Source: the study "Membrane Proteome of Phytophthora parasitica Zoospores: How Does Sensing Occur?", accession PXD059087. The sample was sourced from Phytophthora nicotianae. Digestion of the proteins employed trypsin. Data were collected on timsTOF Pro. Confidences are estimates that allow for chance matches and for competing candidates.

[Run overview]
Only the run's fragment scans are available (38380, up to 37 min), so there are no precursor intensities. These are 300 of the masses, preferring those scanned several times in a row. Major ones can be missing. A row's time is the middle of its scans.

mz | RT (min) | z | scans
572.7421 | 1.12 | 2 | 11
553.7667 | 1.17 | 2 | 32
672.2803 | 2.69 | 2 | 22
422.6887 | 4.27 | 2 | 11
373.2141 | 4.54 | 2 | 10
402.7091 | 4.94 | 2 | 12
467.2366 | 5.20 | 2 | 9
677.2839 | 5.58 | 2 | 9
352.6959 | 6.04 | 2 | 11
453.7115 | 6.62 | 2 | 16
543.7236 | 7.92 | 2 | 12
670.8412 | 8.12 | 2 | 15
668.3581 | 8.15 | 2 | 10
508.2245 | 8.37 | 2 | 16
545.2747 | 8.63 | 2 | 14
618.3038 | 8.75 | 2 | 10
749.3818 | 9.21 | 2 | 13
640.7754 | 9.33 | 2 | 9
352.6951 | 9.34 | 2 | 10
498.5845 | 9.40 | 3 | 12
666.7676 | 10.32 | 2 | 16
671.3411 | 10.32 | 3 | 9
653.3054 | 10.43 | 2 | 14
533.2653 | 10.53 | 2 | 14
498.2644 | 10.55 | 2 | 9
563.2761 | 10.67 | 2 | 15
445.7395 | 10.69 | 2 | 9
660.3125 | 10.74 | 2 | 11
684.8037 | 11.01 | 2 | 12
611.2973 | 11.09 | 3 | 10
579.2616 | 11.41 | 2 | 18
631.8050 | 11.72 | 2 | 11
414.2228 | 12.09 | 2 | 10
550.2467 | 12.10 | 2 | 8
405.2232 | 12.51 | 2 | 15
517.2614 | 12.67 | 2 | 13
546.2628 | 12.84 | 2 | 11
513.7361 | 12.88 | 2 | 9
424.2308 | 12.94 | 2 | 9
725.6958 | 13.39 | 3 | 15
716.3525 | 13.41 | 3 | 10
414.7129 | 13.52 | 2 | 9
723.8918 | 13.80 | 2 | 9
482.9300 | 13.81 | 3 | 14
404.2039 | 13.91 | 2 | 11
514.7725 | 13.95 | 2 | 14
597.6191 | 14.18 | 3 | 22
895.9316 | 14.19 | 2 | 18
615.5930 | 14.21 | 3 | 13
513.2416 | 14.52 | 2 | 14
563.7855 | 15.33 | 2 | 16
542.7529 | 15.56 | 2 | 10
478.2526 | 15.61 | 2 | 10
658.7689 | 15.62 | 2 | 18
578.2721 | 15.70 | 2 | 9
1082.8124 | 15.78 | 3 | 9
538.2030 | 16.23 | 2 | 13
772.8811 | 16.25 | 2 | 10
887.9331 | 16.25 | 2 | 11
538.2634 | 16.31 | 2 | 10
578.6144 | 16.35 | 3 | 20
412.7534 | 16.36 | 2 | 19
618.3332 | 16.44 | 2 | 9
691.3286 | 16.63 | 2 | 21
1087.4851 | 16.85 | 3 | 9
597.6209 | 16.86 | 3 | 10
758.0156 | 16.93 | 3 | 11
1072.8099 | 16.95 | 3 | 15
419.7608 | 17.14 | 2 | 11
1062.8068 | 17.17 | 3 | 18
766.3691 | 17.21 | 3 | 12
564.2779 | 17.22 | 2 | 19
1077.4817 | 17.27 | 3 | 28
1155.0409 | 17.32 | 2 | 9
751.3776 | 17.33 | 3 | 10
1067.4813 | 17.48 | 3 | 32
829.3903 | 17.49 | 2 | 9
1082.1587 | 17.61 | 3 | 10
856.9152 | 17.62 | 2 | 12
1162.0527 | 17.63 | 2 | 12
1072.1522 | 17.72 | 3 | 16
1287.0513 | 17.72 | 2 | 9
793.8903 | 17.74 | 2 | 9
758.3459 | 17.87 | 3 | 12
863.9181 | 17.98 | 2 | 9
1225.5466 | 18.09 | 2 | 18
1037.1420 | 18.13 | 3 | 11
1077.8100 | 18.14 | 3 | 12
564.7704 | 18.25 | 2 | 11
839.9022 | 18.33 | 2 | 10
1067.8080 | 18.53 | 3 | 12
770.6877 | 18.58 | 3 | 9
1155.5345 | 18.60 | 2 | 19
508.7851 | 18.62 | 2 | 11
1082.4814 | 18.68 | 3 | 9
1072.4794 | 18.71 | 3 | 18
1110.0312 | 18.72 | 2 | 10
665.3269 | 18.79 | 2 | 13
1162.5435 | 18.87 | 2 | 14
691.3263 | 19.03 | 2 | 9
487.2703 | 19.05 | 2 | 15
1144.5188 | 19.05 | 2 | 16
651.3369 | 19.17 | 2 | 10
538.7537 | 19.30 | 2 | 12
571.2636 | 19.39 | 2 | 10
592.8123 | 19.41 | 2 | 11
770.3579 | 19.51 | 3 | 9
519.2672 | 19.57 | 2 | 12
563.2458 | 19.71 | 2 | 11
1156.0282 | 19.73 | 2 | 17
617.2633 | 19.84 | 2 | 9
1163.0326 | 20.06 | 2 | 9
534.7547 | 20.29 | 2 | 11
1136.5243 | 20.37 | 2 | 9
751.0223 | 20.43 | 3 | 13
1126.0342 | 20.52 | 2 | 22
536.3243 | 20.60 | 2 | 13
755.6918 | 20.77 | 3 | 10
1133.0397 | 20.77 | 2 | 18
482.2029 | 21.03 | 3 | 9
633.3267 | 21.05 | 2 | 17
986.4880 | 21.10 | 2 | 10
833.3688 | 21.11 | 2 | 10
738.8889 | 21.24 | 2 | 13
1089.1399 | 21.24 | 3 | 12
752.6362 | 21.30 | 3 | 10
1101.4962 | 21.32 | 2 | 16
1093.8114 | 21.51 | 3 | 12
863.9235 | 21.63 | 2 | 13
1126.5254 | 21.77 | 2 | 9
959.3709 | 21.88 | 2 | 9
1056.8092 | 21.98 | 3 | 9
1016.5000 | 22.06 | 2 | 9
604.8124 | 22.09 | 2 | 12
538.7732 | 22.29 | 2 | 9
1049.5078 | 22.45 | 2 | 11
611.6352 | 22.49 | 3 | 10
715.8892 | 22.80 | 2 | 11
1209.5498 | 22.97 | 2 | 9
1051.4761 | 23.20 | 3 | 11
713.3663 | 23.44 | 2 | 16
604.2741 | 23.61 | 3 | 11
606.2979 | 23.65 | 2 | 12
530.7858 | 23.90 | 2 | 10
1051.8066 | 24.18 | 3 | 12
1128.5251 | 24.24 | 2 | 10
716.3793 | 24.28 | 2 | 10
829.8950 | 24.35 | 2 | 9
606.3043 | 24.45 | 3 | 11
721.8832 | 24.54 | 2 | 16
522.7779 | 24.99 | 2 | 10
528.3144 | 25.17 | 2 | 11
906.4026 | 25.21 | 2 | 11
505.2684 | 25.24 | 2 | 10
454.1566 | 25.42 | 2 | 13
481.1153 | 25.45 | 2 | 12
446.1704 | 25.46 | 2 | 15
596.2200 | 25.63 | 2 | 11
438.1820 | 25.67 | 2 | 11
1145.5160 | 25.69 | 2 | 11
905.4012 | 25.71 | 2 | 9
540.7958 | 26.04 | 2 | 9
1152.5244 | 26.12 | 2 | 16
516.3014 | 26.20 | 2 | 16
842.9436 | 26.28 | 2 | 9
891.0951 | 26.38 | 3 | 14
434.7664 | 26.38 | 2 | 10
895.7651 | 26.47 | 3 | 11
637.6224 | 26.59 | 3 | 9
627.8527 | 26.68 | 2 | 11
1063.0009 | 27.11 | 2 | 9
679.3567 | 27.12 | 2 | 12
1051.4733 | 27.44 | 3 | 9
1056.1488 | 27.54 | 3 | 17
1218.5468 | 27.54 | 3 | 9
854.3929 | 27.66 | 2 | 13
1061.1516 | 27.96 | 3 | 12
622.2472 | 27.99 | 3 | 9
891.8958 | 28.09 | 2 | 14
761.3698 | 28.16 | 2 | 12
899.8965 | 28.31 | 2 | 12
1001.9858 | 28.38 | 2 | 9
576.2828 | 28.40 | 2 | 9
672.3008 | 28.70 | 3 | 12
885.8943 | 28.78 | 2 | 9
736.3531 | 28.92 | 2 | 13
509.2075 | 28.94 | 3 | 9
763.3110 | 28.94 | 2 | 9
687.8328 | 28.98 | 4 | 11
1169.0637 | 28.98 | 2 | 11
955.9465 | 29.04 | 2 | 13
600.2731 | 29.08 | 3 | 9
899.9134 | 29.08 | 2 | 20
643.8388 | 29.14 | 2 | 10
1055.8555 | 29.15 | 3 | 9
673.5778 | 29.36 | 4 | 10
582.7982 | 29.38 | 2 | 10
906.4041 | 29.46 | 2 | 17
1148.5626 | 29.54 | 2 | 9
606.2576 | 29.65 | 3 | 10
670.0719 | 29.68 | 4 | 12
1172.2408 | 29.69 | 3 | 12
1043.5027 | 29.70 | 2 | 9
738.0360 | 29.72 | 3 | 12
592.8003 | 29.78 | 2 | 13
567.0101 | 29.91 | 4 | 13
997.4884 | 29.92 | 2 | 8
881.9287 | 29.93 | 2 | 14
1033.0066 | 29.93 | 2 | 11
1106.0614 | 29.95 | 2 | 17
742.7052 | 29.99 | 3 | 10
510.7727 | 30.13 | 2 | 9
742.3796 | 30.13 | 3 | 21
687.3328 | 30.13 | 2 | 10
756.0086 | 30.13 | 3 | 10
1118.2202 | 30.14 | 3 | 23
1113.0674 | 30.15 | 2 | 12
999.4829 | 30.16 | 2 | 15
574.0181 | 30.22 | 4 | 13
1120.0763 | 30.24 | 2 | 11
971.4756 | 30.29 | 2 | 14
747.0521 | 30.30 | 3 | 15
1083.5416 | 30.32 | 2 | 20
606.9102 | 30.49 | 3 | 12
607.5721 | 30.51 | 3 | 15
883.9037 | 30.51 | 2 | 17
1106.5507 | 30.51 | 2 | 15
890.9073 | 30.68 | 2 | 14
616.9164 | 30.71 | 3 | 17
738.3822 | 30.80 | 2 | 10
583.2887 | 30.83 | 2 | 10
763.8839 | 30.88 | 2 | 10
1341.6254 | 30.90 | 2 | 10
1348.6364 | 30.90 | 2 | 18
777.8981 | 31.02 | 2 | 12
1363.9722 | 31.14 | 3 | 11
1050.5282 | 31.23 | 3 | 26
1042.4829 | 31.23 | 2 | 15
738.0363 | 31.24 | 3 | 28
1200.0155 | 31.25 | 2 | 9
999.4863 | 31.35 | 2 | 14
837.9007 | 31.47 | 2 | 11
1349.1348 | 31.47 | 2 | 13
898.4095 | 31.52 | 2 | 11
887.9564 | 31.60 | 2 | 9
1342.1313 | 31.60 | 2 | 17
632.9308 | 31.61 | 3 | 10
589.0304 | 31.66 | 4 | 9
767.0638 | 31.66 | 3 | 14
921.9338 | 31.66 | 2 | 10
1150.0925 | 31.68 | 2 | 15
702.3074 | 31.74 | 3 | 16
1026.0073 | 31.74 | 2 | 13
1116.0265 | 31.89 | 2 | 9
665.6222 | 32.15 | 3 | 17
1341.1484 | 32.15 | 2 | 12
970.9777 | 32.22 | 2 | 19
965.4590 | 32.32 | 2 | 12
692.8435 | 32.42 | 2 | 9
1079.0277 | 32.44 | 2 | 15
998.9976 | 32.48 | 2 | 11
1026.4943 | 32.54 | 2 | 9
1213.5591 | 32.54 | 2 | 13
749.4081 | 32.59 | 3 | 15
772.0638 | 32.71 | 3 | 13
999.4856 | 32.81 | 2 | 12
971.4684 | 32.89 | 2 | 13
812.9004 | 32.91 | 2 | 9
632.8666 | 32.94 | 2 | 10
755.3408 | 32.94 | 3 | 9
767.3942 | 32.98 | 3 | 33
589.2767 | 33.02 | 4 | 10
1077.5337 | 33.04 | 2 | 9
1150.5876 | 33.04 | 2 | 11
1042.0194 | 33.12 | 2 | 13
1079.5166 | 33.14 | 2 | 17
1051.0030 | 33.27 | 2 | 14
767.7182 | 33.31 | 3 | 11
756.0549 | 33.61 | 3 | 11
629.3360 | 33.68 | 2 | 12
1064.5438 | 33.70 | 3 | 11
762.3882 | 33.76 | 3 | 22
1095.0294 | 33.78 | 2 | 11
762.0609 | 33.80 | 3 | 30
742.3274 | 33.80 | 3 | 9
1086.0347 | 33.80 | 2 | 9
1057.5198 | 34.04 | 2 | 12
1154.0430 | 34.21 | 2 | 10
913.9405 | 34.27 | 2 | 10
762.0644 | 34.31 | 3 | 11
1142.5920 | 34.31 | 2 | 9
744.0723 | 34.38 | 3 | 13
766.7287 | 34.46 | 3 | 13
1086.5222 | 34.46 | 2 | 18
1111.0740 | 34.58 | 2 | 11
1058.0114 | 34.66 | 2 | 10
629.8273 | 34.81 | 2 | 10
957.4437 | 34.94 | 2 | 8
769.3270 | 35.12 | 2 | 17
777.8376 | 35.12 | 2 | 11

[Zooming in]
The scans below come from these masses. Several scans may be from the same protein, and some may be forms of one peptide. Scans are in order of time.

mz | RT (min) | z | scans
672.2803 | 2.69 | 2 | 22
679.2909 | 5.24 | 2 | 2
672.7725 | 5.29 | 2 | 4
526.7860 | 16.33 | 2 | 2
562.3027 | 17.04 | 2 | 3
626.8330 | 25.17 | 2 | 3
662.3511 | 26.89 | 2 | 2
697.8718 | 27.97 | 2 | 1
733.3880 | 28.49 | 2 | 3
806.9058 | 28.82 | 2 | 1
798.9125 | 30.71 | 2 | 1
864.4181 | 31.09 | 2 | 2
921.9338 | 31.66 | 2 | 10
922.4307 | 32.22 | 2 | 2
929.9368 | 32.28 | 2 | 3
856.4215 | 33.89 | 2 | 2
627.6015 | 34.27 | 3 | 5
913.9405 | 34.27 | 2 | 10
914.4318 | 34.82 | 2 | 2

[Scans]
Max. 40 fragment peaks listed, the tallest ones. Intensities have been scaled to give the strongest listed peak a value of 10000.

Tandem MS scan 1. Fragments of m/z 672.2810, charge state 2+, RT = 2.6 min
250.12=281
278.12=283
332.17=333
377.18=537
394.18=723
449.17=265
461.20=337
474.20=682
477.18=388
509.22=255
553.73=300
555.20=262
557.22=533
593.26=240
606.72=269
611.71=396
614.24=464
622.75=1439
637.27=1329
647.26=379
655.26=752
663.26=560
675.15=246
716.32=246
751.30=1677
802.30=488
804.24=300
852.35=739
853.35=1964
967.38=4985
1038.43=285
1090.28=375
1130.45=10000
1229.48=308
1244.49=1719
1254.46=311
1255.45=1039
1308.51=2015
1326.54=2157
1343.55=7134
Marked peaks: 1130.45 = y9; 1343.55 = parent; 967.38 = y8; 1244.49 = y10; 751.30 = y6; 622.75 = y10^2; 637.27 = y5; 852.35 = y7; 394.18 = y3; 474.20 = b4-H2O; 663.26 = parent-H2O^2; 377.18 = b3; 614.24 = y10-NH3^2; 593.26 = b5
Candidates, best first:
1. VNYDTNENSC(+57.02)K	99%

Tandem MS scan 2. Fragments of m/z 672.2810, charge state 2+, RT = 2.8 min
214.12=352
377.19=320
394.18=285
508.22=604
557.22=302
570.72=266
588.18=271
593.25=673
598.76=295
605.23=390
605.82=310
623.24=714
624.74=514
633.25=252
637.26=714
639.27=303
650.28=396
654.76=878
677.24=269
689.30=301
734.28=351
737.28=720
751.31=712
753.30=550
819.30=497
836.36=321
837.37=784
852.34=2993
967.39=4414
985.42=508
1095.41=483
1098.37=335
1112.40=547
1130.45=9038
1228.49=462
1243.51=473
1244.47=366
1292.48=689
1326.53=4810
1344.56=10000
Same precursor as scan 1 and at about the same time. The peaks in common include scan 1's b5, y3, y5, y6, y7, y8, y9 and y10.
Marked peaks: 1130.45 = y9; 967.39 = y8; 852.34 = y7; 637.26 = y5; 751.31 = y6; 593.25 = b5; 508.22 = y4; 819.30 = b7-NH3; 1244.47 = y10; 734.28 = y6-NH3; 836.36 = b7; 377.19 = b3; 689.30 = b6-H2O; 394.18 = y3
Candidates, best first:
1. VNYDTNENSC(+57.02)K	99%

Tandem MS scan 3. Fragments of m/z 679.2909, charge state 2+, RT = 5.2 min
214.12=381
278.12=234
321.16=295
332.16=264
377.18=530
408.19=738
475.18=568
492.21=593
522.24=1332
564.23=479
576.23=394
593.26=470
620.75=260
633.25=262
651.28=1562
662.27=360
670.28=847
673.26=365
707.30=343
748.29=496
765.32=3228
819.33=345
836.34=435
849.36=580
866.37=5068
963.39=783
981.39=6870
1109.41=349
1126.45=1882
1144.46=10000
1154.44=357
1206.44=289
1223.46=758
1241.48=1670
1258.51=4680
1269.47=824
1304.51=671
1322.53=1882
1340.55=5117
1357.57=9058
Against scan 1, this peptide measures about 14.02 Da heavier. Shared peaks include scan 1's b3 and b5. Shifted by that mass: scan 1's y5 to 651.28, y6 to 765.32, y7 to 866.37, y8 to 981.39, y9 to 1144.46.
Marked peaks: 1144.46 = y9; 1357.57 = parent; 981.39 = y8; 866.37 = y7; 1258.51 = y10; 765.32 = y6; 1126.45 = y9-H2O; 1241.48 = y10-NH3; 651.28 = y5; 522.24 = y4; 670.28 = parent-H2O^2; 963.39 = y8-H2O; 408.19 = y3; 492.21 = b4; 475.18 = b4-NH3; 377.18 = b3; 748.29 = y6-NH3; 564.23 = y9-NH3^2; 593.26 = b5; 836.34 = b7; 576.23 = b5-NH3; 214.12 = b2; 819.33 = b7-NH3; 707.30 = b6; 321.16 = y2; 620.75 = y10-H2O^2
Candidates, best first:
1. VNYDTNENSC(+71.04)K	75%

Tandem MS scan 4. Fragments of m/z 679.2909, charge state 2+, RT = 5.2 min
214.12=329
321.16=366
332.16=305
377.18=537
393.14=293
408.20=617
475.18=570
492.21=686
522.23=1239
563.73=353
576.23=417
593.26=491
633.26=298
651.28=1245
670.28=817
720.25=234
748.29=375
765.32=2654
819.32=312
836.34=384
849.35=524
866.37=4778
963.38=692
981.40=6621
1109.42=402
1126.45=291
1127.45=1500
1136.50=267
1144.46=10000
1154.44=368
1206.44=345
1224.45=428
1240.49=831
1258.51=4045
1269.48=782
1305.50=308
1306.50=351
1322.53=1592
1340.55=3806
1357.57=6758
Relative to scan 1, this peptide measures about 14.02 Da heavier. Recurring here: scan 1's b3 and b5. Moved by the same mass: scan 1's y3 to 408.20, y5 to 651.28, y6 to 765.32, y7 to 866.37, y8 to 981.40.
Marked peaks: 1144.46 = y9; 1357.57 = parent; 981.40 = y8; 866.37 = y7; 1258.51 = y10; 765.32 = y6; 651.28 = y5; 522.23 = y4; 1240.49 = y10-H2O; 670.28 = parent-H2O^2; 492.21 = b4; 408.20 = y3; 475.18 = b4-NH3; 377.18 = b3; 849.35 = y7-NH3; 593.26 = b5; 576.23 = b5-NH3; 836.34 = b7; 748.29 = y6-NH3; 321.16 = y2; 563.73 = y9-H2O^2; 214.12 = b2; 819.32 = b7-NH3; 633.26 = y5-H2O; 393.14 = int NYD; 1126.45 = y9-H2O
Candidates, best first:
1. VNYDTNENSC(+71.04)K	75%

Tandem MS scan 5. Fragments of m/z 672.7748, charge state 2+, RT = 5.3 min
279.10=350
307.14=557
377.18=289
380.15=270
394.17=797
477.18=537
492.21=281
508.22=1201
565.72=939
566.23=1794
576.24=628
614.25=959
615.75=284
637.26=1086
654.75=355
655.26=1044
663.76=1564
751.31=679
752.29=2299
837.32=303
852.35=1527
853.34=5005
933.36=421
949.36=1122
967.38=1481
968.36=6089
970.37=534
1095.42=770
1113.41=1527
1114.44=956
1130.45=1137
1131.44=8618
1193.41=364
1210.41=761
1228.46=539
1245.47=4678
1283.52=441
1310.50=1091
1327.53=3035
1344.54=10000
Compared with scan 1, this peptide measures about 0.99 Da heavier. The peaks in common include that scan's b3, y3 and y5. Moved by the same mass: that scan's y6 to 752.29, y7 to 853.34, y8 to 968.36, y9 to 1131.44, y10 to 1245.47.
Marked peaks: 1344.54 = parent; 1131.44 = y9; 968.36 = y8; 853.34 = y7; 1245.47 = y10; 752.29 = y6; 663.76 = parent-H2O^2; 1113.41 = y9-H2O; 508.22 = y4; 637.26 = y5; 394.17 = y3; 576.24 = b5-NH3; 307.14 = y2; 1228.46 = y10-NH3; 933.36 = b8-H2O; 837.32 = b7; 377.18 = b3; 492.21 = b4
Candidates, best first:
1. VNYDTN(+0.98)ENSC(+57.02)K	60%
2. VN(+0.98)YDTNENSC(+57.02)K	30%
Localization is not certain.

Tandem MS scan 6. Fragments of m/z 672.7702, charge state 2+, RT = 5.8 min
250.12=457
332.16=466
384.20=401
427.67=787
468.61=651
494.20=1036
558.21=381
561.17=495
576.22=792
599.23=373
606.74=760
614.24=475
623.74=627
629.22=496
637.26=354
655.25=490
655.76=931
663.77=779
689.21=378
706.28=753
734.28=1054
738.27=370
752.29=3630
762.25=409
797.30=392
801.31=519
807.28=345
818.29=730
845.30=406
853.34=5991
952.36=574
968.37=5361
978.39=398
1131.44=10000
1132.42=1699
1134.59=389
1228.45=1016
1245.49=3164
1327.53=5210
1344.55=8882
Against scan 1, the neutral mass is about 0.98 Da heavier. Shared peaks include scan 1's y5. Moved by the same mass: scan 1's y6 to 752.29, y7 to 853.34, y8 to 968.37, y9 to 1131.44, y10 to 1245.49.
Marked peaks: 1131.44 = y9; 853.34 = y7; 968.37 = y8; 752.29 = y6; 1245.49 = y10; 734.28 = y6-H2O; 1228.45 = y10-NH3; 576.22 = b5-NH3; 663.77 = parent-H2O^2; 614.24 = y10-H2O^2; 637.26 = y5
Candidates, best first:
1. VNYDTN(+0.98)ENSC(+57.02)K	90%
2. VNYDTNEN(+0.98)SC(+57.02)K	10%
Localization is not certain.

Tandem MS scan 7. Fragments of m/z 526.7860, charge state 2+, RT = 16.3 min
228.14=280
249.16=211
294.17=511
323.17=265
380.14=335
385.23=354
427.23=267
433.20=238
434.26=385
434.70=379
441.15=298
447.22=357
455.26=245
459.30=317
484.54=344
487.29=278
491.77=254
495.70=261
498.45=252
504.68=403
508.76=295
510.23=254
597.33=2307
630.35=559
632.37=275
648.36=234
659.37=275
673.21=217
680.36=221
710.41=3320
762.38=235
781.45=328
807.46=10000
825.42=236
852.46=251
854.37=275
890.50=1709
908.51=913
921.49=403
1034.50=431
Marked peaks: 807.46 = y7; 710.41 = y6; 597.33 = y5; 890.50 = y8-H2O; 908.51 = y8; 434.26 = y4; 487.29 = int PLYL
Candidates, best first:
1. GSTPLYLSSK	99%

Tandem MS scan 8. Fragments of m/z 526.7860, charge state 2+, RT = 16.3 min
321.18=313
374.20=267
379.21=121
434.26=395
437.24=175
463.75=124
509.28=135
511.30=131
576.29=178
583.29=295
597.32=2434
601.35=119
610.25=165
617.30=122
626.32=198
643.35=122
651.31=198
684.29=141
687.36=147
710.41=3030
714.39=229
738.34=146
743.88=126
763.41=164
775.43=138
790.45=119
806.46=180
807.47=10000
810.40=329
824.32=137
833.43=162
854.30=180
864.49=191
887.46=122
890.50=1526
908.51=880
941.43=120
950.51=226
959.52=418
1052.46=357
The same precursor as scan 7 and at about the same time. The peaks in common include scan 7's y4, y5, y6, y7 and y8.
Marked peaks: 807.47 = y7; 710.41 = y6; 597.32 = y5; 890.50 = y8-H2O; 908.51 = y8; 434.26 = y4; 321.18 = y3; 714.39 = b7-H2O
Candidates, best first:
1. GSTPLYLSSK	99%

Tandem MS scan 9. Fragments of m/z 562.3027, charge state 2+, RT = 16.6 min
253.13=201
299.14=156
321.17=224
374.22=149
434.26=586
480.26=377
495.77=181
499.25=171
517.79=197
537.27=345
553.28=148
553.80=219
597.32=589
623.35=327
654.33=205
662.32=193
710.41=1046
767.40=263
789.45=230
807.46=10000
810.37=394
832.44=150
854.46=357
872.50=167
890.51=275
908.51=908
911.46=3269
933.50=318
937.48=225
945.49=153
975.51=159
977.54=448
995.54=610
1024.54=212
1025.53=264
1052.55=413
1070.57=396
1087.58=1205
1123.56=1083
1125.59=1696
Compared with scan 7, the neutral mass is about 71.03 Da heavier. Shared peaks include that scan's y4, y5, y6, y7 and y8.
Marked peaks: 807.46 = y7; 710.41 = y6; 908.51 = y8; 995.54 = y9; 597.32 = y5; 434.26 = y4; 977.54 = y9-H2O; 1052.55 = y10; 890.51 = y8-H2O; 789.45 = y7-H2O; 553.80 = parent-NH3^2; 517.79 = y10-H2O^2; 299.14 = b4-H2O
Candidates, best first:
1. AGSTPLYLSSK	99%

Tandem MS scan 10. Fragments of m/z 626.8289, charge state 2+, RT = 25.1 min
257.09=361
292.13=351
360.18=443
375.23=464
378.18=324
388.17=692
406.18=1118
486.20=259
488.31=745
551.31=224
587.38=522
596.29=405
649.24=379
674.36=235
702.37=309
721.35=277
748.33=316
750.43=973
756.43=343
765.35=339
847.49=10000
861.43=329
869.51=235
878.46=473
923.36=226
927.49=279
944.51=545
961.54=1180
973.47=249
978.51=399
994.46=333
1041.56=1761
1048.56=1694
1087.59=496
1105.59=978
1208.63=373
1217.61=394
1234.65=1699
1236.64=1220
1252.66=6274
Marked peaks: 847.49 = y7; 1252.66 = parent; 1048.56 = y9; 961.54 = y8; 406.18 = b4; 1105.59 = y10; 750.43 = y6; 488.31 = y4; 388.17 = b4-H2O; 944.51 = y8-NH3; 587.38 = y5; 1087.59 = y10-H2O; 878.46 = b8; 375.23 = y3; 292.13 = b3; 765.35 = b7; 861.43 = b8-NH3; 378.18 = a4; 748.33 = b7-NH3; 486.20 = b5-NH3
Candidates, best first:
1. FGSNPYVIVEK	99%

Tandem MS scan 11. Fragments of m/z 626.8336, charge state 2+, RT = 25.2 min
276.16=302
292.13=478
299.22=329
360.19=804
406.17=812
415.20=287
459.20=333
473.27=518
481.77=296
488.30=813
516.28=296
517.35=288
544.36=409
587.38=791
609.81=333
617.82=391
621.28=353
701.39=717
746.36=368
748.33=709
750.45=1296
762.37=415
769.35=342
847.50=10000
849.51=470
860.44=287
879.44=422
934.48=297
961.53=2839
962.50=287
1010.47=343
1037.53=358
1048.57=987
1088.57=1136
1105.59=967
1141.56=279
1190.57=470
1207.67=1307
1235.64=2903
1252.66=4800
The same precursor as scan 10 and at about the same time. The peaks in common include scan 10's b4, y4, y5, y6, y7, y8, y9 and y10.
Marked peaks: 847.50 = y7; 1252.66 = parent; 961.53 = y8; 750.45 = y6; 1088.57 = y10-NH3; 1048.57 = y9; 1105.59 = y10; 488.30 = y4; 406.17 = b4; 360.19 = int PYV; 587.38 = y5; 701.39 = int PYVIVE; 748.33 = b7-NH3; 292.13 = b3; 617.82 = parent-H2O^2; 276.16 = y2; 516.28 = y9-NH3^2; 860.44 = b8-H2O
Candidates, best first:
1. FGSNPYVIVEK	99%

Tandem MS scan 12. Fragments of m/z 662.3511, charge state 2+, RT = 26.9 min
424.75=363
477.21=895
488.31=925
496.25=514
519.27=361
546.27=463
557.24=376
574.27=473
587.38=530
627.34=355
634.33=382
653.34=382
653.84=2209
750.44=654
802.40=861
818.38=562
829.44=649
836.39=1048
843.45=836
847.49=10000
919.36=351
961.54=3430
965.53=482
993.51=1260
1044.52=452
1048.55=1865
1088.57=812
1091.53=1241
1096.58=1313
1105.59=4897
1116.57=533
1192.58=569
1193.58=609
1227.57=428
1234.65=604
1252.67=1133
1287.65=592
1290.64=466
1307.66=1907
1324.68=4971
Relative to scan 11, this peptide measures about 71.03 Da heavier. Shared peaks include scan 11's y4, y5, y6, y7, y8 and y10. Shifted by that mass: scan 11's b4 to 477.21 (b5 here).
Marked peaks: 847.49 = y7; 1105.59 = y10; 961.54 = y8; 653.84 = parent-NH3^2; 1048.55 = b10; 1252.67 = y11; 836.39 = b8; 488.31 = y4; 477.21 = b5; 1088.57 = y10-NH3; 750.44 = y6; 1234.65 = y11-H2O; 818.38 = b8-H2O; 587.38 = y5; 574.27 = b6; 546.27 = a6; 653.34 = parent-H2O^2; 557.24 = b6-NH3
Candidates, best first:
1. AFGSNPYVIVEK	99%

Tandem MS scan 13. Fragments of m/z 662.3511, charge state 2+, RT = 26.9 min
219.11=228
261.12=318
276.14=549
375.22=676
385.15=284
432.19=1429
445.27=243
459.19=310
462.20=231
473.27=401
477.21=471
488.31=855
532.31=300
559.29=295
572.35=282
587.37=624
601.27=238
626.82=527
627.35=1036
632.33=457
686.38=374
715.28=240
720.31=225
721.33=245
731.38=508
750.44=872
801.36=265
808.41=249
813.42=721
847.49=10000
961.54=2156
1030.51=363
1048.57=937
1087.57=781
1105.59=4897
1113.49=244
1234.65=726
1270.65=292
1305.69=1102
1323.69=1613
Same precursor as scan 12 and at about the same time. Shared peaks include scan 12's b5, y4, y5, y6, y7, y8 and y10.
Marked peaks: 847.49 = y7; 1105.59 = y10; 961.54 = y8; 1323.69 = parent; 1048.57 = y9; 750.44 = y6; 488.31 = y4; 1087.57 = y10-H2O; 1234.65 = y11-H2O; 375.22 = y3; 587.37 = y5; 626.82 = y11^2; 477.21 = b5; 261.12 = int PY; 459.19 = b5-H2O; 572.35 = int PYVIV; 462.20 = int SNPY; 219.11 = b2; 720.31 = b7-NH3
Candidates, best first:
1. AFGSNPYVIVEK	99%

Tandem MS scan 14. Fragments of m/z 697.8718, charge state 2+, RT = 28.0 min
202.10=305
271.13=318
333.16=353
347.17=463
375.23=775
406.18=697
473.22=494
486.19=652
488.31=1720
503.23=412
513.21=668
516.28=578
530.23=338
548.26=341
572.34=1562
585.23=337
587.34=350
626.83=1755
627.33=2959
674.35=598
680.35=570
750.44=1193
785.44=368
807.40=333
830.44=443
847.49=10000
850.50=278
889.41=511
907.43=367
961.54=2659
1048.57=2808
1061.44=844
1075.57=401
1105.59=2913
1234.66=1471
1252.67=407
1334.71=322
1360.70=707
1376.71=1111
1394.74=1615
Against scan 12, the neutral mass is about 71.04 Da heavier. The peaks in common include scan 12's y4, y6, y7, y8, y10 and y11. Shifted by that mass: scan 12's b5 to 548.26 (b6 here), b8 to 907.43 (b9 here).
Marked peaks: 847.49 = y7; 1105.59 = y10; 1048.57 = y9; 961.54 = y8; 626.83 = y11^2; 488.31 = y4; 1394.74 = parent; 1234.66 = y11-H2O; 750.44 = y6; 375.23 = y3; 516.28 = y9-NH3^2; 889.41 = b9-H2O; 347.17 = b4; 1252.67 = y11; 907.43 = b9; 548.26 = b6; 530.23 = b6-H2O
Candidates, best first:
1. AAFGSNPYVIVEK	99%

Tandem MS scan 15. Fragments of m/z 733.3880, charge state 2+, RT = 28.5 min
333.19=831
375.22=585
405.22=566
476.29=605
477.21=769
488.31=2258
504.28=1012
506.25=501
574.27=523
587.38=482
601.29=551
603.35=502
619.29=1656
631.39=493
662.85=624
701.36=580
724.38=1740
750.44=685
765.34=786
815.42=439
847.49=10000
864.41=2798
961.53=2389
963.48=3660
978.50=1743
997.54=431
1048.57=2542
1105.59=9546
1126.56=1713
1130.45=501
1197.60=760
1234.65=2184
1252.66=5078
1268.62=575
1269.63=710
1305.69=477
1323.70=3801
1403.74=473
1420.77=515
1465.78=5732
Compared with scan 14, the neutral mass is about 71.03 Da heavier. Shared peaks include that scan's y3, y4, y6, y7, y8, y9, y10 and y11. Shifted by that mass: scan 14's b6 to 619.29 (b7 here).
Marked peaks: 847.49 = y7; 1105.59 = y10; 1465.78 = parent; 1252.66 = y11; 1323.70 = y12; 1048.57 = y9; 961.53 = y8; 488.31 = y4; 1234.65 = y11-H2O; 724.38 = parent-H2O^2; 619.29 = b7; 750.44 = y6; 375.22 = y3; 587.38 = y5; 1305.69 = y12-H2O
Candidates, best first:
1. AAAFGSNPYVIVEK	99%
Likely co-fragmented peptide: VVAAYVVDDLM(+15.99)QK (2+, m/z 733.88): 504.28 = b5; 603.35 = b6; 765.34 = y6; 864.41 = y7; 963.48 = y8; 1268.62 = y11

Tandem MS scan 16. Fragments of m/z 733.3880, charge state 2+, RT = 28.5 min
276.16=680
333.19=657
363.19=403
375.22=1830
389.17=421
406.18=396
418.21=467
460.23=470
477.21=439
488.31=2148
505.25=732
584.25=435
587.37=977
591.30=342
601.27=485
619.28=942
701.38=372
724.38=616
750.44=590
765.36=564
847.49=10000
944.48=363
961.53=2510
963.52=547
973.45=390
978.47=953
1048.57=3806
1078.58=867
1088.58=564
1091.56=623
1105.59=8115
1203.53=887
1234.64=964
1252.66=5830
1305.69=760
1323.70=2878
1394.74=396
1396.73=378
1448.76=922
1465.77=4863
Same precursor as scan 15 and at about the same time. Shared peaks include scan 15's y5, y6, y7, y8, y9, y10, y11 and y12.
Marked peaks: 847.49 = y7; 1105.59 = y10; 1252.66 = y11; 1465.77 = parent; 1048.57 = y9; 1323.70 = y12; 961.53 = y8; 488.31 = y4; 375.22 = y3; 587.37 = y5; 1234.64 = y11-H2O; 978.47 = b10; 619.28 = b7; 1305.69 = y12-H2O; 505.25 = b6; 276.16 = y2; 1091.56 = b11; 724.38 = parent-H2O^2; 750.44 = y6; 1088.58 = y10-NH3; 601.27 = b7-H2O; 418.21 = b5; 1394.74 = y13
Candidates, best first:
1. AAAFGSNPYVIVEK	99%

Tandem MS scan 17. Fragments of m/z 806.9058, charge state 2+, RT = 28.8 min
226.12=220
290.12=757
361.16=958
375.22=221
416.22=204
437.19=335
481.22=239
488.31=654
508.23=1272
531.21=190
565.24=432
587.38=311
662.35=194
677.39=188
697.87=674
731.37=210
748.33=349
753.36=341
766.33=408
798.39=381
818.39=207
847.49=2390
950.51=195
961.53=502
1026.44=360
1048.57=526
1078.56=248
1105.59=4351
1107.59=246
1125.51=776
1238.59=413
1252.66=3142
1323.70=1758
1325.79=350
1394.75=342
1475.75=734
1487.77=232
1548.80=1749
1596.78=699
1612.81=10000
Relative to scan 15, the neutral mass is about 147.04 Da heavier. Shared peaks include scan 15's y4, y5, y7, y8, y9, y10, y11 and y12. Shifted by that mass: scan 15's b7 to 766.33 (b8 here).
Marked peaks: 1612.81 = parent; 1105.59 = y10; 1252.66 = y11; 847.49 = y7; 1323.70 = y12; 508.23 = b5; 361.16 = b4; 1125.51 = b11; 697.87 = y13^2; 488.31 = y4; 1048.57 = y9; 961.53 = y8; 565.24 = b6; 1238.59 = b12; 766.33 = b8; 798.39 = parent-NH3^2; 1026.44 = b10; 1394.75 = y13; 587.38 = y5; 375.22 = y3; 226.12 = b3-CH4SO; 662.35 = y12^2
Candidates, best first:
1. M(+15.99)AAAFGSNPYVIVEK	99%

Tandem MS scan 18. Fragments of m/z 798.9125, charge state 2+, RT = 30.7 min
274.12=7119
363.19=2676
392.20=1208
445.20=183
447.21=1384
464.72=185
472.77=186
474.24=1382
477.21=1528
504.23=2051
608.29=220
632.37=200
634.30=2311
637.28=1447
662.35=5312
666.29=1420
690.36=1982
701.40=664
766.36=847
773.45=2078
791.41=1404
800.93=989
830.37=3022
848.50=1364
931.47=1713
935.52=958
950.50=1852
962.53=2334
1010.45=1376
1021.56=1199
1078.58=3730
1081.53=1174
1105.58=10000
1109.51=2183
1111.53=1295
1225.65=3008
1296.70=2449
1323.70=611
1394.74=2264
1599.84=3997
Against scan 17, the neutral mass is about 15.99 Da lighter. The peaks in common include scan 17's y10, y12, y12^2 and y13. Moved by the same mass: scan 17's b10 to 1010.45, b11 to 1109.51.
Marked peaks: 1105.58 = y10; 274.12 = b3; 662.35 = y12^2; 1394.74 = y13; 1109.51 = b11; 474.24 = int NPYV; 1010.45 = b10; 1081.53 = a11; 701.40 = int PYVIVE; 1323.70 = y12
Candidates, best first:
1. MAAAFGSNPYVIVEK	80%

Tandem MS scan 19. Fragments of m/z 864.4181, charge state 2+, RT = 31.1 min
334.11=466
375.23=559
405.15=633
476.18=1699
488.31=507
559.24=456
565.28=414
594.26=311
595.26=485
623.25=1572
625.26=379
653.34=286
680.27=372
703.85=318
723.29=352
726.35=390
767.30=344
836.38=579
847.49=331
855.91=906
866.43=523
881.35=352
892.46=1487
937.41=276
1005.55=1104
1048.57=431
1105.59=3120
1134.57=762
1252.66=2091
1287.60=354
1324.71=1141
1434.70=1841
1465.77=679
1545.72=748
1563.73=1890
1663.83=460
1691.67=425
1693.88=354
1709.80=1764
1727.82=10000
Against scan 17, this peptide measures about 115.02 Da heavier. Recurring here: scan 17's y3, y4, y7, y9, y10 and y11. Shifted by that mass: that scan's b4 to 476.18 (b5 here), b5 to 623.25 (b6 here), b6 to 680.27 (b7 here), b8 to 881.35 (b9 here).
Marked peaks: 1727.82 = parent; 1105.59 = y10; 1252.66 = y11; 1563.73 = b15-H2O; 476.18 = b5; 623.25 = b6; 855.91 = parent-NH3^2; 1465.77 = y14; 405.15 = b4; 375.23 = y3; 488.31 = y4; 595.26 = a6; 334.11 = b3; 1048.57 = y9; 680.27 = b7; 881.35 = b9; 767.30 = b8; 847.49 = y7; 653.34 = y12-H2O^2
Candidates, best first:
1. DM(+15.99)AAAFGSNPYVIVEK	99%

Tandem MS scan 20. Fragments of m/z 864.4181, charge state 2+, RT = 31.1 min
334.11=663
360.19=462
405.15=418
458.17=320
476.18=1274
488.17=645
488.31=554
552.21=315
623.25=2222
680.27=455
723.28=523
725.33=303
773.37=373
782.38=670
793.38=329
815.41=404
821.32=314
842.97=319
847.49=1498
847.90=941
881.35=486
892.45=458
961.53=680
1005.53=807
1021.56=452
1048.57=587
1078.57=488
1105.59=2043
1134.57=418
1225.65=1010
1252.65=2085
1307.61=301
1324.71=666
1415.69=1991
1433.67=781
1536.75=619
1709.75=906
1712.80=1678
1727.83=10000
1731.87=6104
Same precursor as scan 19 and at about the same time. Recurring here: scan 19's b6, b7, b9, y4, y7, y9, y10 and y11.
Marked peaks: 1727.83 = parent; 623.25 = b6; 1252.65 = y11; 1105.59 = y10; 847.49 = y7; 476.18 = b5; 961.53 = y8; 334.11 = b3; 1048.57 = y9; 488.31 = y4; 881.35 = b9; 360.19 = int PYV; 680.27 = b7; 405.15 = b4; 458.17 = b5-H2O
Candidates, best first:
1. DM(+15.99)AAAFGSNPYVIVEK	99%

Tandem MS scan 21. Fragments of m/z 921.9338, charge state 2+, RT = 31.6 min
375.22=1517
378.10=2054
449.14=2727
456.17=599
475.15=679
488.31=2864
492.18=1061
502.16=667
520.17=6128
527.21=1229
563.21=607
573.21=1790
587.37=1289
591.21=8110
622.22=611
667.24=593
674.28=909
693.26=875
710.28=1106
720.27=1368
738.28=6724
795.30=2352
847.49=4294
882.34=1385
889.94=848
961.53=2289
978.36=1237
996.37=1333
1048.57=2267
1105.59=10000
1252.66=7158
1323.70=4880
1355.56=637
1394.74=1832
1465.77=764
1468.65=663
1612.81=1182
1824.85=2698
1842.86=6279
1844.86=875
Compared with scan 19, this peptide measures about 115.03 Da heavier. Shared peaks include that scan's y3, y4, y7, y9, y10, y11 and y14. Shifted by that mass: scan 19's b3 to 449.14 (b4 here), b4 to 520.17 (b5 here), b5 to 591.21 (b6 here), b6 to 738.28 (b7 here), b7 to 795.30 (b8 here).
Marked peaks: 1105.59 = y10; 591.21 = b6; 1252.66 = y11; 738.28 = b7; 1842.86 = parent; 520.17 = b5; 1323.70 = y12; 847.49 = y7; 488.31 = y4; 449.14 = b4; 795.30 = b8; 961.53 = y8; 1048.57 = y9; 378.10 = b3; 1394.74 = y13; 375.22 = y3; 882.34 = b9; 720.27 = b7-H2O; 996.37 = b10; 587.37 = y5; 978.36 = b10-H2O; 527.21 = b6-CH4SO; 1612.81 = y15; 710.28 = a7; 492.18 = a5; 674.28 = b7-CH4SO; 889.94 = parent-CH4SO^2; 1465.77 = y14; 502.16 = b5-H2O; 1468.65 = b14; 1355.56 = b13; 563.21 = a6
Candidates, best first:
1. DDM(+15.99)AAAFGSNPYVIVEK	99%

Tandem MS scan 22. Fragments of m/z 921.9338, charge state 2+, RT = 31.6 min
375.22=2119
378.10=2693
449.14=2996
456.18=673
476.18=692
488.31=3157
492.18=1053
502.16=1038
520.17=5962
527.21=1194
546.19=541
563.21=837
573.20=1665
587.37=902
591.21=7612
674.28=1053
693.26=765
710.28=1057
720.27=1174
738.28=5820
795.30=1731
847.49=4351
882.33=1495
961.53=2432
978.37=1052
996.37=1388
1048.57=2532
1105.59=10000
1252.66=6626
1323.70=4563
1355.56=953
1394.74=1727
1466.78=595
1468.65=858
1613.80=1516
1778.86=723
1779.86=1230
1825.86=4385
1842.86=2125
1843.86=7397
Same precursor as scan 21 and at about the same time. Recurring here: that scan's y5, y7, y8, y9, y10, y11, y12 and y13.
Marked peaks: 1105.59 = y10; 591.21 = b6; 1252.66 = y11; 520.17 = b5; 738.28 = b7; 1323.70 = y12; 847.49 = y7; 488.31 = y4; 449.14 = b4; 378.10 = b3; 1048.57 = y9; 961.53 = y8; 1842.86 = parent; 375.22 = y3; 795.30 = b8; 1394.74 = y13; 573.20 = b6-H2O; 882.33 = b9; 996.37 = b10; 527.21 = b6-CH4SO; 720.27 = b7-H2O; 710.28 = a7; 492.18 = a5; 674.28 = b7-CH4SO; 978.37 = b10-H2O; 502.16 = b5-H2O; 1355.56 = b13; 587.37 = y5; 1468.65 = b14; 563.21 = a6; 456.18 = b5-CH4SO
Candidates, best first:
1. DDM(+15.99)AAAFGSNPYVIVEK	99%

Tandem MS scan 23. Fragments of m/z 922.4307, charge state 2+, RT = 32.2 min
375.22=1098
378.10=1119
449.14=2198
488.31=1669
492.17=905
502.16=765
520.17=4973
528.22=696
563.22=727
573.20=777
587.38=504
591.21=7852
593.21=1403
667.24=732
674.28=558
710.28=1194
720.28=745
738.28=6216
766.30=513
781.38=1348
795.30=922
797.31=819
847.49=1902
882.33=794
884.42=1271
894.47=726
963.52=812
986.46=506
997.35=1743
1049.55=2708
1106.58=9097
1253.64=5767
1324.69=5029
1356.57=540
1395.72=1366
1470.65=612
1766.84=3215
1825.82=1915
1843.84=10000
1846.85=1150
Compared with scan 21, the neutral mass is about 0.99 Da heavier. The peaks in common include that scan's b6, b7, b8, b9, y3, y4, y5 and y7. Shifted by that mass: that scan's b10 to 997.35, y9 to 1049.55, y10 to 1106.58, y11 to 1253.64, y12 to 1324.69.
Marked peaks: 1843.84 = parent; 1106.58 = y10; 591.21 = b6; 738.28 = b7; 1253.64 = y11; 1324.69 = y12; 520.17 = b5; 1049.55 = y9; 449.14 = b4; 847.49 = y7; 997.35 = b10; 488.31 = y4; 1395.72 = y13; 710.28 = a7; 378.10 = b3; 375.22 = y3; 795.30 = b8; 492.17 = a5; 882.33 = b9; 573.20 = b6-H2O; 502.16 = b5-H2O; 563.22 = a6; 587.38 = y5
Candidates, best first:
1. DDM(+15.99)AAAFGSN(+0.98)PYVIVEK	99%

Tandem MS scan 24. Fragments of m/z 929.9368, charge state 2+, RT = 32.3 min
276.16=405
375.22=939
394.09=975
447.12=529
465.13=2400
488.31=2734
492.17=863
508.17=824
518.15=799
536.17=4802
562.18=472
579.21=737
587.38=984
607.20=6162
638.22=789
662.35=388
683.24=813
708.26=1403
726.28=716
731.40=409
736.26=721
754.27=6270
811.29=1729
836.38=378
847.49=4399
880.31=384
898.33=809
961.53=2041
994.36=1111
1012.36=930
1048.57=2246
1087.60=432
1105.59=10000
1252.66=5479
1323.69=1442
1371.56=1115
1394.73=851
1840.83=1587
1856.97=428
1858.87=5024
Relative to scan 21, this peptide measures about 16.01 Da heavier. Recurring here: that scan's y5, y7, y8, y9, y10, y11, y12 and y13. Moved by the same mass: that scan's b5 to 536.17, b6 to 607.20, b7 to 754.27, b8 to 811.29, b9 to 898.33.
Marked peaks: 1105.59 = y10; 754.27 = b7; 607.20 = b6; 1252.66 = y11; 1858.87 = parent; 536.17 = b5; 847.49 = y7; 488.31 = y4; 465.13 = b4; 1048.57 = y9; 961.53 = y8; 811.29 = b8; 1323.69 = y12; 1371.56 = b13; 994.36 = b10-H2O; 587.38 = y5; 394.09 = b3; 375.22 = y3; 1012.36 = b10; 1394.73 = y13; 508.17 = a5; 898.33 = b9; 518.15 = b5-H2O; 579.21 = a6; 736.26 = b7-H2O; 726.28 = a7; 447.12 = b4-H2O; 276.16 = y2; 662.35 = y12^2; 880.31 = b9-H2O
Candidates, best first:
1. DDM(+31.99)AAAFGSNPYVIVEK	85%

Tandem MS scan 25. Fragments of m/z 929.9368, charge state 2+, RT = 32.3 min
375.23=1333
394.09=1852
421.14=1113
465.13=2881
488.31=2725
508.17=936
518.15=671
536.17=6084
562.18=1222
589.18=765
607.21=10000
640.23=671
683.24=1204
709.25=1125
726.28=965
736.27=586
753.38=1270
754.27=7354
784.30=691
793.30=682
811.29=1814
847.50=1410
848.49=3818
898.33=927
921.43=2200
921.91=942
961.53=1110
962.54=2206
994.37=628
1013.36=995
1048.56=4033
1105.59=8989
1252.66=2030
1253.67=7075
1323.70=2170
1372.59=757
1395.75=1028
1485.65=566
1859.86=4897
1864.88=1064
Same precursor as scan 24 and at about the same time. Recurring here: that scan's y3, y4, y7, y8, y9, y10, y11 and y12.
Marked peaks: 607.21 = b6; 1105.59 = y10; 754.27 = b7; 536.17 = b5; 1048.56 = y9; 465.13 = b4; 488.31 = y4; 921.43 = parent-NH3^2; 1323.70 = y12; 1252.66 = y11; 394.09 = b3; 811.29 = b8; 847.50 = y7; 375.23 = y3; 421.14 = int DM(+31.99)AA; 961.53 = y8; 726.28 = a7; 508.17 = a5; 898.33 = b9; 518.15 = b5-H2O; 994.37 = b10-H2O
Candidates, best first:
1. DDM(+31.99)AAAFGSNPYVIVEK	85%

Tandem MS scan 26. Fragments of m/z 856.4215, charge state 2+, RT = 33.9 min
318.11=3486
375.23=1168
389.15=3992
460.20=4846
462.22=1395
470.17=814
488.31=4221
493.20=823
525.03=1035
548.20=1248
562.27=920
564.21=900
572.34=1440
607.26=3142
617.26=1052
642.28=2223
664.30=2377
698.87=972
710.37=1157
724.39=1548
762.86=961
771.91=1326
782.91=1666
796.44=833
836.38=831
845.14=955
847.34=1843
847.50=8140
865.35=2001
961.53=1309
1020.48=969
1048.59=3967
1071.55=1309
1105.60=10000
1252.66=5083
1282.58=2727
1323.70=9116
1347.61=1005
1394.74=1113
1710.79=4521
Relative to scan 19, the neutral mass is about 15.99 Da lighter. Shared peaks include that scan's y3, y4, y7, y10 and y11. Moved by the same mass: scan 19's b3 to 318.11, b4 to 389.15, b6 to 607.26, b9 to 865.35.
Marked peaks: 1105.60 = y10; 1323.70 = y12; 847.50 = y7; 1252.66 = y11; 488.31 = y4; 389.15 = b4; 318.11 = b3; 607.26 = b6; 865.35 = b9; 847.34 = b9-H2O; 724.39 = y14-H2O^2; 572.34 = int PYVIV; 961.53 = y8; 375.23 = y3; 1394.74 = y13
Candidates, best first:
1. DMAAAFGSNPYVIVEK	99%

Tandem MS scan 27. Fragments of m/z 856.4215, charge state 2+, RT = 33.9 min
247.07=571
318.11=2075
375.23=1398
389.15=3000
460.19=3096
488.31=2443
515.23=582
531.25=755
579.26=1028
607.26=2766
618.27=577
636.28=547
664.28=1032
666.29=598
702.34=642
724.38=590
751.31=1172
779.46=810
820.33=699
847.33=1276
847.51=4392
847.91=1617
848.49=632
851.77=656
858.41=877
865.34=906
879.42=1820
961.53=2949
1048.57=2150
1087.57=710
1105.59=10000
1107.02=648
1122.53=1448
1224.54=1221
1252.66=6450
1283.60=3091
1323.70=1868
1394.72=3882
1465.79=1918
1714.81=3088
Same precursor as scan 26 and at about the same time. Recurring here: scan 26's y3, y4, y7, y8, y10, y11, y12 and y13.
Marked peaks: 1105.59 = y10; 1252.66 = y11; 847.51 = y7; 1394.72 = y13; 460.19 = b5; 389.15 = b4; 961.53 = y8; 607.26 = b6; 488.31 = y4; 1048.57 = y9; 318.11 = b3; 1323.70 = y12; 847.91 = parent-NH3^2; 375.23 = y3; 847.33 = b9-H2O; 1224.54 = b12; 751.31 = b8; 664.28 = b7; 579.26 = a6; 1087.57 = y10-H2O; 724.38 = y14-H2O^2; 636.28 = a7
Candidates, best first:
1. DMAAAFGSNPYVIVEK	99%

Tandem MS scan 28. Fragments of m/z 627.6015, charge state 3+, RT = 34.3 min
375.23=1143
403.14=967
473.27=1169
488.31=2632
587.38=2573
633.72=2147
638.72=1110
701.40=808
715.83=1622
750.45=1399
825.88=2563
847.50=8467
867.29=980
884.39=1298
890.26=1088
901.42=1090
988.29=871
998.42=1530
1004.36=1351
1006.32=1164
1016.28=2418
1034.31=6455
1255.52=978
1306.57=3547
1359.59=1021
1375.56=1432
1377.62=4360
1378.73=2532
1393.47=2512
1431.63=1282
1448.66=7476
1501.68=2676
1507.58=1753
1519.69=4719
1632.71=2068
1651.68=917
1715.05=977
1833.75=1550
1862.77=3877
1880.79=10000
Marked peaks: 847.50 = y7; 488.31 = y4; 587.38 = y5; 750.45 = y6; 473.27 = int PYVI; 375.23 = y3
Candidates, best first:
1. DDM(+15.99)AAAFGSNPYVIVEK with a calcium ion in place of two protons (+37.947 Da) (unlocalised)	40%

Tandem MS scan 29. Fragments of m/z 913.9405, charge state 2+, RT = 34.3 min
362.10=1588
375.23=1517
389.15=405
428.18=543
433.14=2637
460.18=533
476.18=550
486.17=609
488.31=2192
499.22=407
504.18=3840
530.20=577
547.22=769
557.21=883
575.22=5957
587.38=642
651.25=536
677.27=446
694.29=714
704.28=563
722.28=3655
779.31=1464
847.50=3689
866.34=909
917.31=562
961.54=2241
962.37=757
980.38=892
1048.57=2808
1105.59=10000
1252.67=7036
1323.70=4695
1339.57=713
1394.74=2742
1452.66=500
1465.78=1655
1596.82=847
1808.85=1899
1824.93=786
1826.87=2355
Compared with scan 21, this peptide measures about 15.99 Da lighter. Recurring here: that scan's y7, y8, y9, y10, y11, y12, y13 and y14. Shifted by that mass: scan 21's b3 to 362.10, b4 to 433.14, b5 to 504.18, b6 to 575.22, b7 to 722.28.
Marked peaks: 1105.59 = y10; 1252.67 = y11; 575.22 = b6; 1323.70 = y12; 504.18 = b5; 847.50 = y7; 722.28 = b7; 1048.57 = y9; 1394.74 = y13; 433.14 = b4; 1826.87 = parent; 961.54 = y8; 488.31 = y4; 1465.78 = y14; 362.10 = b3; 375.23 = y3; 779.31 = b8; 866.34 = b9; 980.38 = b10; 557.21 = b6-H2O; 1596.82 = y15; 547.22 = a6; 962.37 = b10-H2O; 694.29 = a7; 1339.57 = b13; 587.38 = y5; 486.17 = b5-H2O; 704.28 = b7-H2O; 476.18 = a5; 1452.66 = b14; 389.15 = int DMAA
Candidates, best first:
1. DDMAAAFGSNPYVIVEK	99%

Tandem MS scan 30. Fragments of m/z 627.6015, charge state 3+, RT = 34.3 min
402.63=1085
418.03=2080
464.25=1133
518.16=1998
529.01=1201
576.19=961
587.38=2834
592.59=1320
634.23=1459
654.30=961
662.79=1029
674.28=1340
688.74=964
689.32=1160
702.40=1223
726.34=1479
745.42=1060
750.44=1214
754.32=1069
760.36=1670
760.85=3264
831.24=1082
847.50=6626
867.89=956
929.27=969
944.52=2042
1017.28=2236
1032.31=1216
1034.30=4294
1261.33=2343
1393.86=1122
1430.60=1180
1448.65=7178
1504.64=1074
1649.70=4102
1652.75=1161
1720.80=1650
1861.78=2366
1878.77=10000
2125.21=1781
Marked peaks: 847.50 = y7; 1034.30 = b10; 587.38 = y5; 1017.28 = b10-NH3; 944.52 = y8-NH3; 750.44 = y6
Candidates, best first:
1. DDM(+15.99)AAAFGSNPYVIVEK + a calcium ion in place of two protons (+37.947 Da) (site open)	35%

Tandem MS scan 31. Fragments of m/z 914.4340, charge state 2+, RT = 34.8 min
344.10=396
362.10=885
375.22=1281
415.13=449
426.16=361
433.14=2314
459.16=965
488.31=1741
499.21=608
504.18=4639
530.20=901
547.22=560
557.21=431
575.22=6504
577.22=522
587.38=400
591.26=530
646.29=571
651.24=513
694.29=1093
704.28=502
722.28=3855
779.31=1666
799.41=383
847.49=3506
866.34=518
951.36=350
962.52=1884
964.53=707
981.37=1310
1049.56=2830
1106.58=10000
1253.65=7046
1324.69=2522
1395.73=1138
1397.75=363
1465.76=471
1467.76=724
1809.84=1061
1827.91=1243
Relative to scan 29, this peptide measures about 0.99 Da heavier. The peaks in common include that scan's b6, b7, b8, b9, y3, y4, y5 and y7. Moved by the same mass: scan 29's b10 to 981.37, y8 to 962.52, y9 to 1049.56, y10 to 1106.58, y11 to 1253.65.
Marked peaks: 1106.58 = y10; 1253.65 = y11; 575.22 = b6; 504.18 = b5; 722.28 = b7; 847.49 = y7; 1049.56 = y9; 1324.69 = y12; 433.14 = b4; 962.52 = y8; 488.31 = y4; 779.31 = b8; 981.37 = b10; 375.22 = y3; 1395.73 = y13; 694.29 = a7; 362.10 = b3; 547.22 = a6; 866.34 = b9; 704.28 = b7-H2O; 415.13 = b4-H2O; 557.21 = b6-H2O; 587.38 = y5; 344.10 = b3-H2O; 799.41 = y15^2
Candidates, best first:
1. DDMAAAFGSN(+0.98)PYVIVEK	99%

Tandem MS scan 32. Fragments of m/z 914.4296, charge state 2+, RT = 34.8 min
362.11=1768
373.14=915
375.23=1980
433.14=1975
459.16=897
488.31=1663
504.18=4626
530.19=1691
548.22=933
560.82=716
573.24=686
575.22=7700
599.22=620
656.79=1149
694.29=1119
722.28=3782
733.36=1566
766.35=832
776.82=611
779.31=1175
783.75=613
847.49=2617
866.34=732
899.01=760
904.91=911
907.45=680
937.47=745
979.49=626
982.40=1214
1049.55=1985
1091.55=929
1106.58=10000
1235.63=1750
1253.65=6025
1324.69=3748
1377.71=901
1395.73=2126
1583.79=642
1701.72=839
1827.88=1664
Same precursor as scan 31 and at about the same time. Shared peaks include that scan's y3, y4, y7, y9, y10, y11, y12 and y13.
Marked peaks: 1106.58 = y10; 575.22 = b6; 1253.65 = y11; 504.18 = b5; 722.28 = b7; 1324.69 = y12; 847.49 = y7; 1395.73 = y13; 1049.55 = y9; 375.23 = y3; 433.14 = b4; 362.11 = b3; 1235.63 = y11-H2O; 488.31 = y4; 779.31 = b8; 694.29 = a7; 1377.71 = y13-H2O; 866.34 = b9
Candidates, best first:
1. DDMAAAFGSN(+0.98)PYVIVEK	99%

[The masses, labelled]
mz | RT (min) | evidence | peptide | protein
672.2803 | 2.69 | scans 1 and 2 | VNYDTNENSC(+57.02)K | Uncharacterized protein (A0A0W8CW84)
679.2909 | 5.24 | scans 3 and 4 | VNYDTNENSC(+71.04)K (uncertain) | Uncharacterized protein (A0A0W8CW84), if the peptide is right
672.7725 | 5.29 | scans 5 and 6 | VNYDTN(+0.98)ENSC(+57.02)K (site uncertain) | Uncharacterized protein (A0A0W8CW84)
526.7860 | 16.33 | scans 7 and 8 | GSTPLYLSSK | Uncharacterized protein (A0A0W8CW84)
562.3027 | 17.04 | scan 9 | AGSTPLYLSSK | Uncharacterized protein (A0A0W8CW84)
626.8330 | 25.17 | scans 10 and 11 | FGSNPYVIVEK | Uncharacterized protein (A0A0W8CW84)
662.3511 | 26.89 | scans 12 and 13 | AFGSNPYVIVEK | Uncharacterized protein (A0A0W8CW84)
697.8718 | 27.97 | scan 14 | AAFGSNPYVIVEK | Uncharacterized protein (A0A0W8CW84)
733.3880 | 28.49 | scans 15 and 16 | AAAFGSNPYVIVEK | Uncharacterized protein (A0A0W8CW84)
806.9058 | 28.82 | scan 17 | M(+15.99)AAAFGSNPYVIVEK | Uncharacterized protein (A0A0W8CW84)
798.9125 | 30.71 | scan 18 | MAAAFGSNPYVIVEK (uncertain) | Uncharacterized protein (A0A0W8CW84), if the peptide is right
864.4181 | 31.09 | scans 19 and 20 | DM(+15.99)AAAFGSNPYVIVEK | Uncharacterized protein (A0A0W8CW84)
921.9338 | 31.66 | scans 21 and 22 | DDM(+15.99)AAAFGSNPYVIVEK | Uncharacterized protein (A0A0W8CW84)
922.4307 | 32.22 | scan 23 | DDM(+15.99)AAAFGSN(+0.98)PYVIVEK | Uncharacterized protein (A0A0W8CW84)
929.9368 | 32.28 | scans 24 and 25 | DDM(+31.99)AAAFGSNPYVIVEK | Uncharacterized protein (A0A0W8CW84)
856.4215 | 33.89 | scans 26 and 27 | DMAAAFGSNPYVIVEK | Uncharacterized protein (A0A0W8CW84)
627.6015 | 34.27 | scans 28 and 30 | DDM(+15.99)AAAFGSNPYVIVEK + a calcium ion in place of two protons (+37.947 Da) (site open) (only a guess) | Uncharacterized protein (A0A0W8CW84), if the peptide is right
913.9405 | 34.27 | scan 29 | DDMAAAFGSNPYVIVEK | Uncharacterized protein (A0A0W8CW84)
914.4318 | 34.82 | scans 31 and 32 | DDMAAAFGSN(+0.98)PYVIVEK | Uncharacterized protein (A0A0W8CW84)

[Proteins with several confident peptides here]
- Scans 1, 2, 5, 6, 7, 8, 9, 10, 11, 12, 13, 14, 15, 16, 17, 19, 20, 21, 22, 23, 24, 25, 26, 27, 29, 31 and 32: 10 peptides of Uncharacterized protein (AM587_10004340, A0A0W8CW84). These scans cover residues 1164-1185 and 1228-1244 of its 3014 residues. Scans 3, 4, 18, 28 and 30 may belong here too.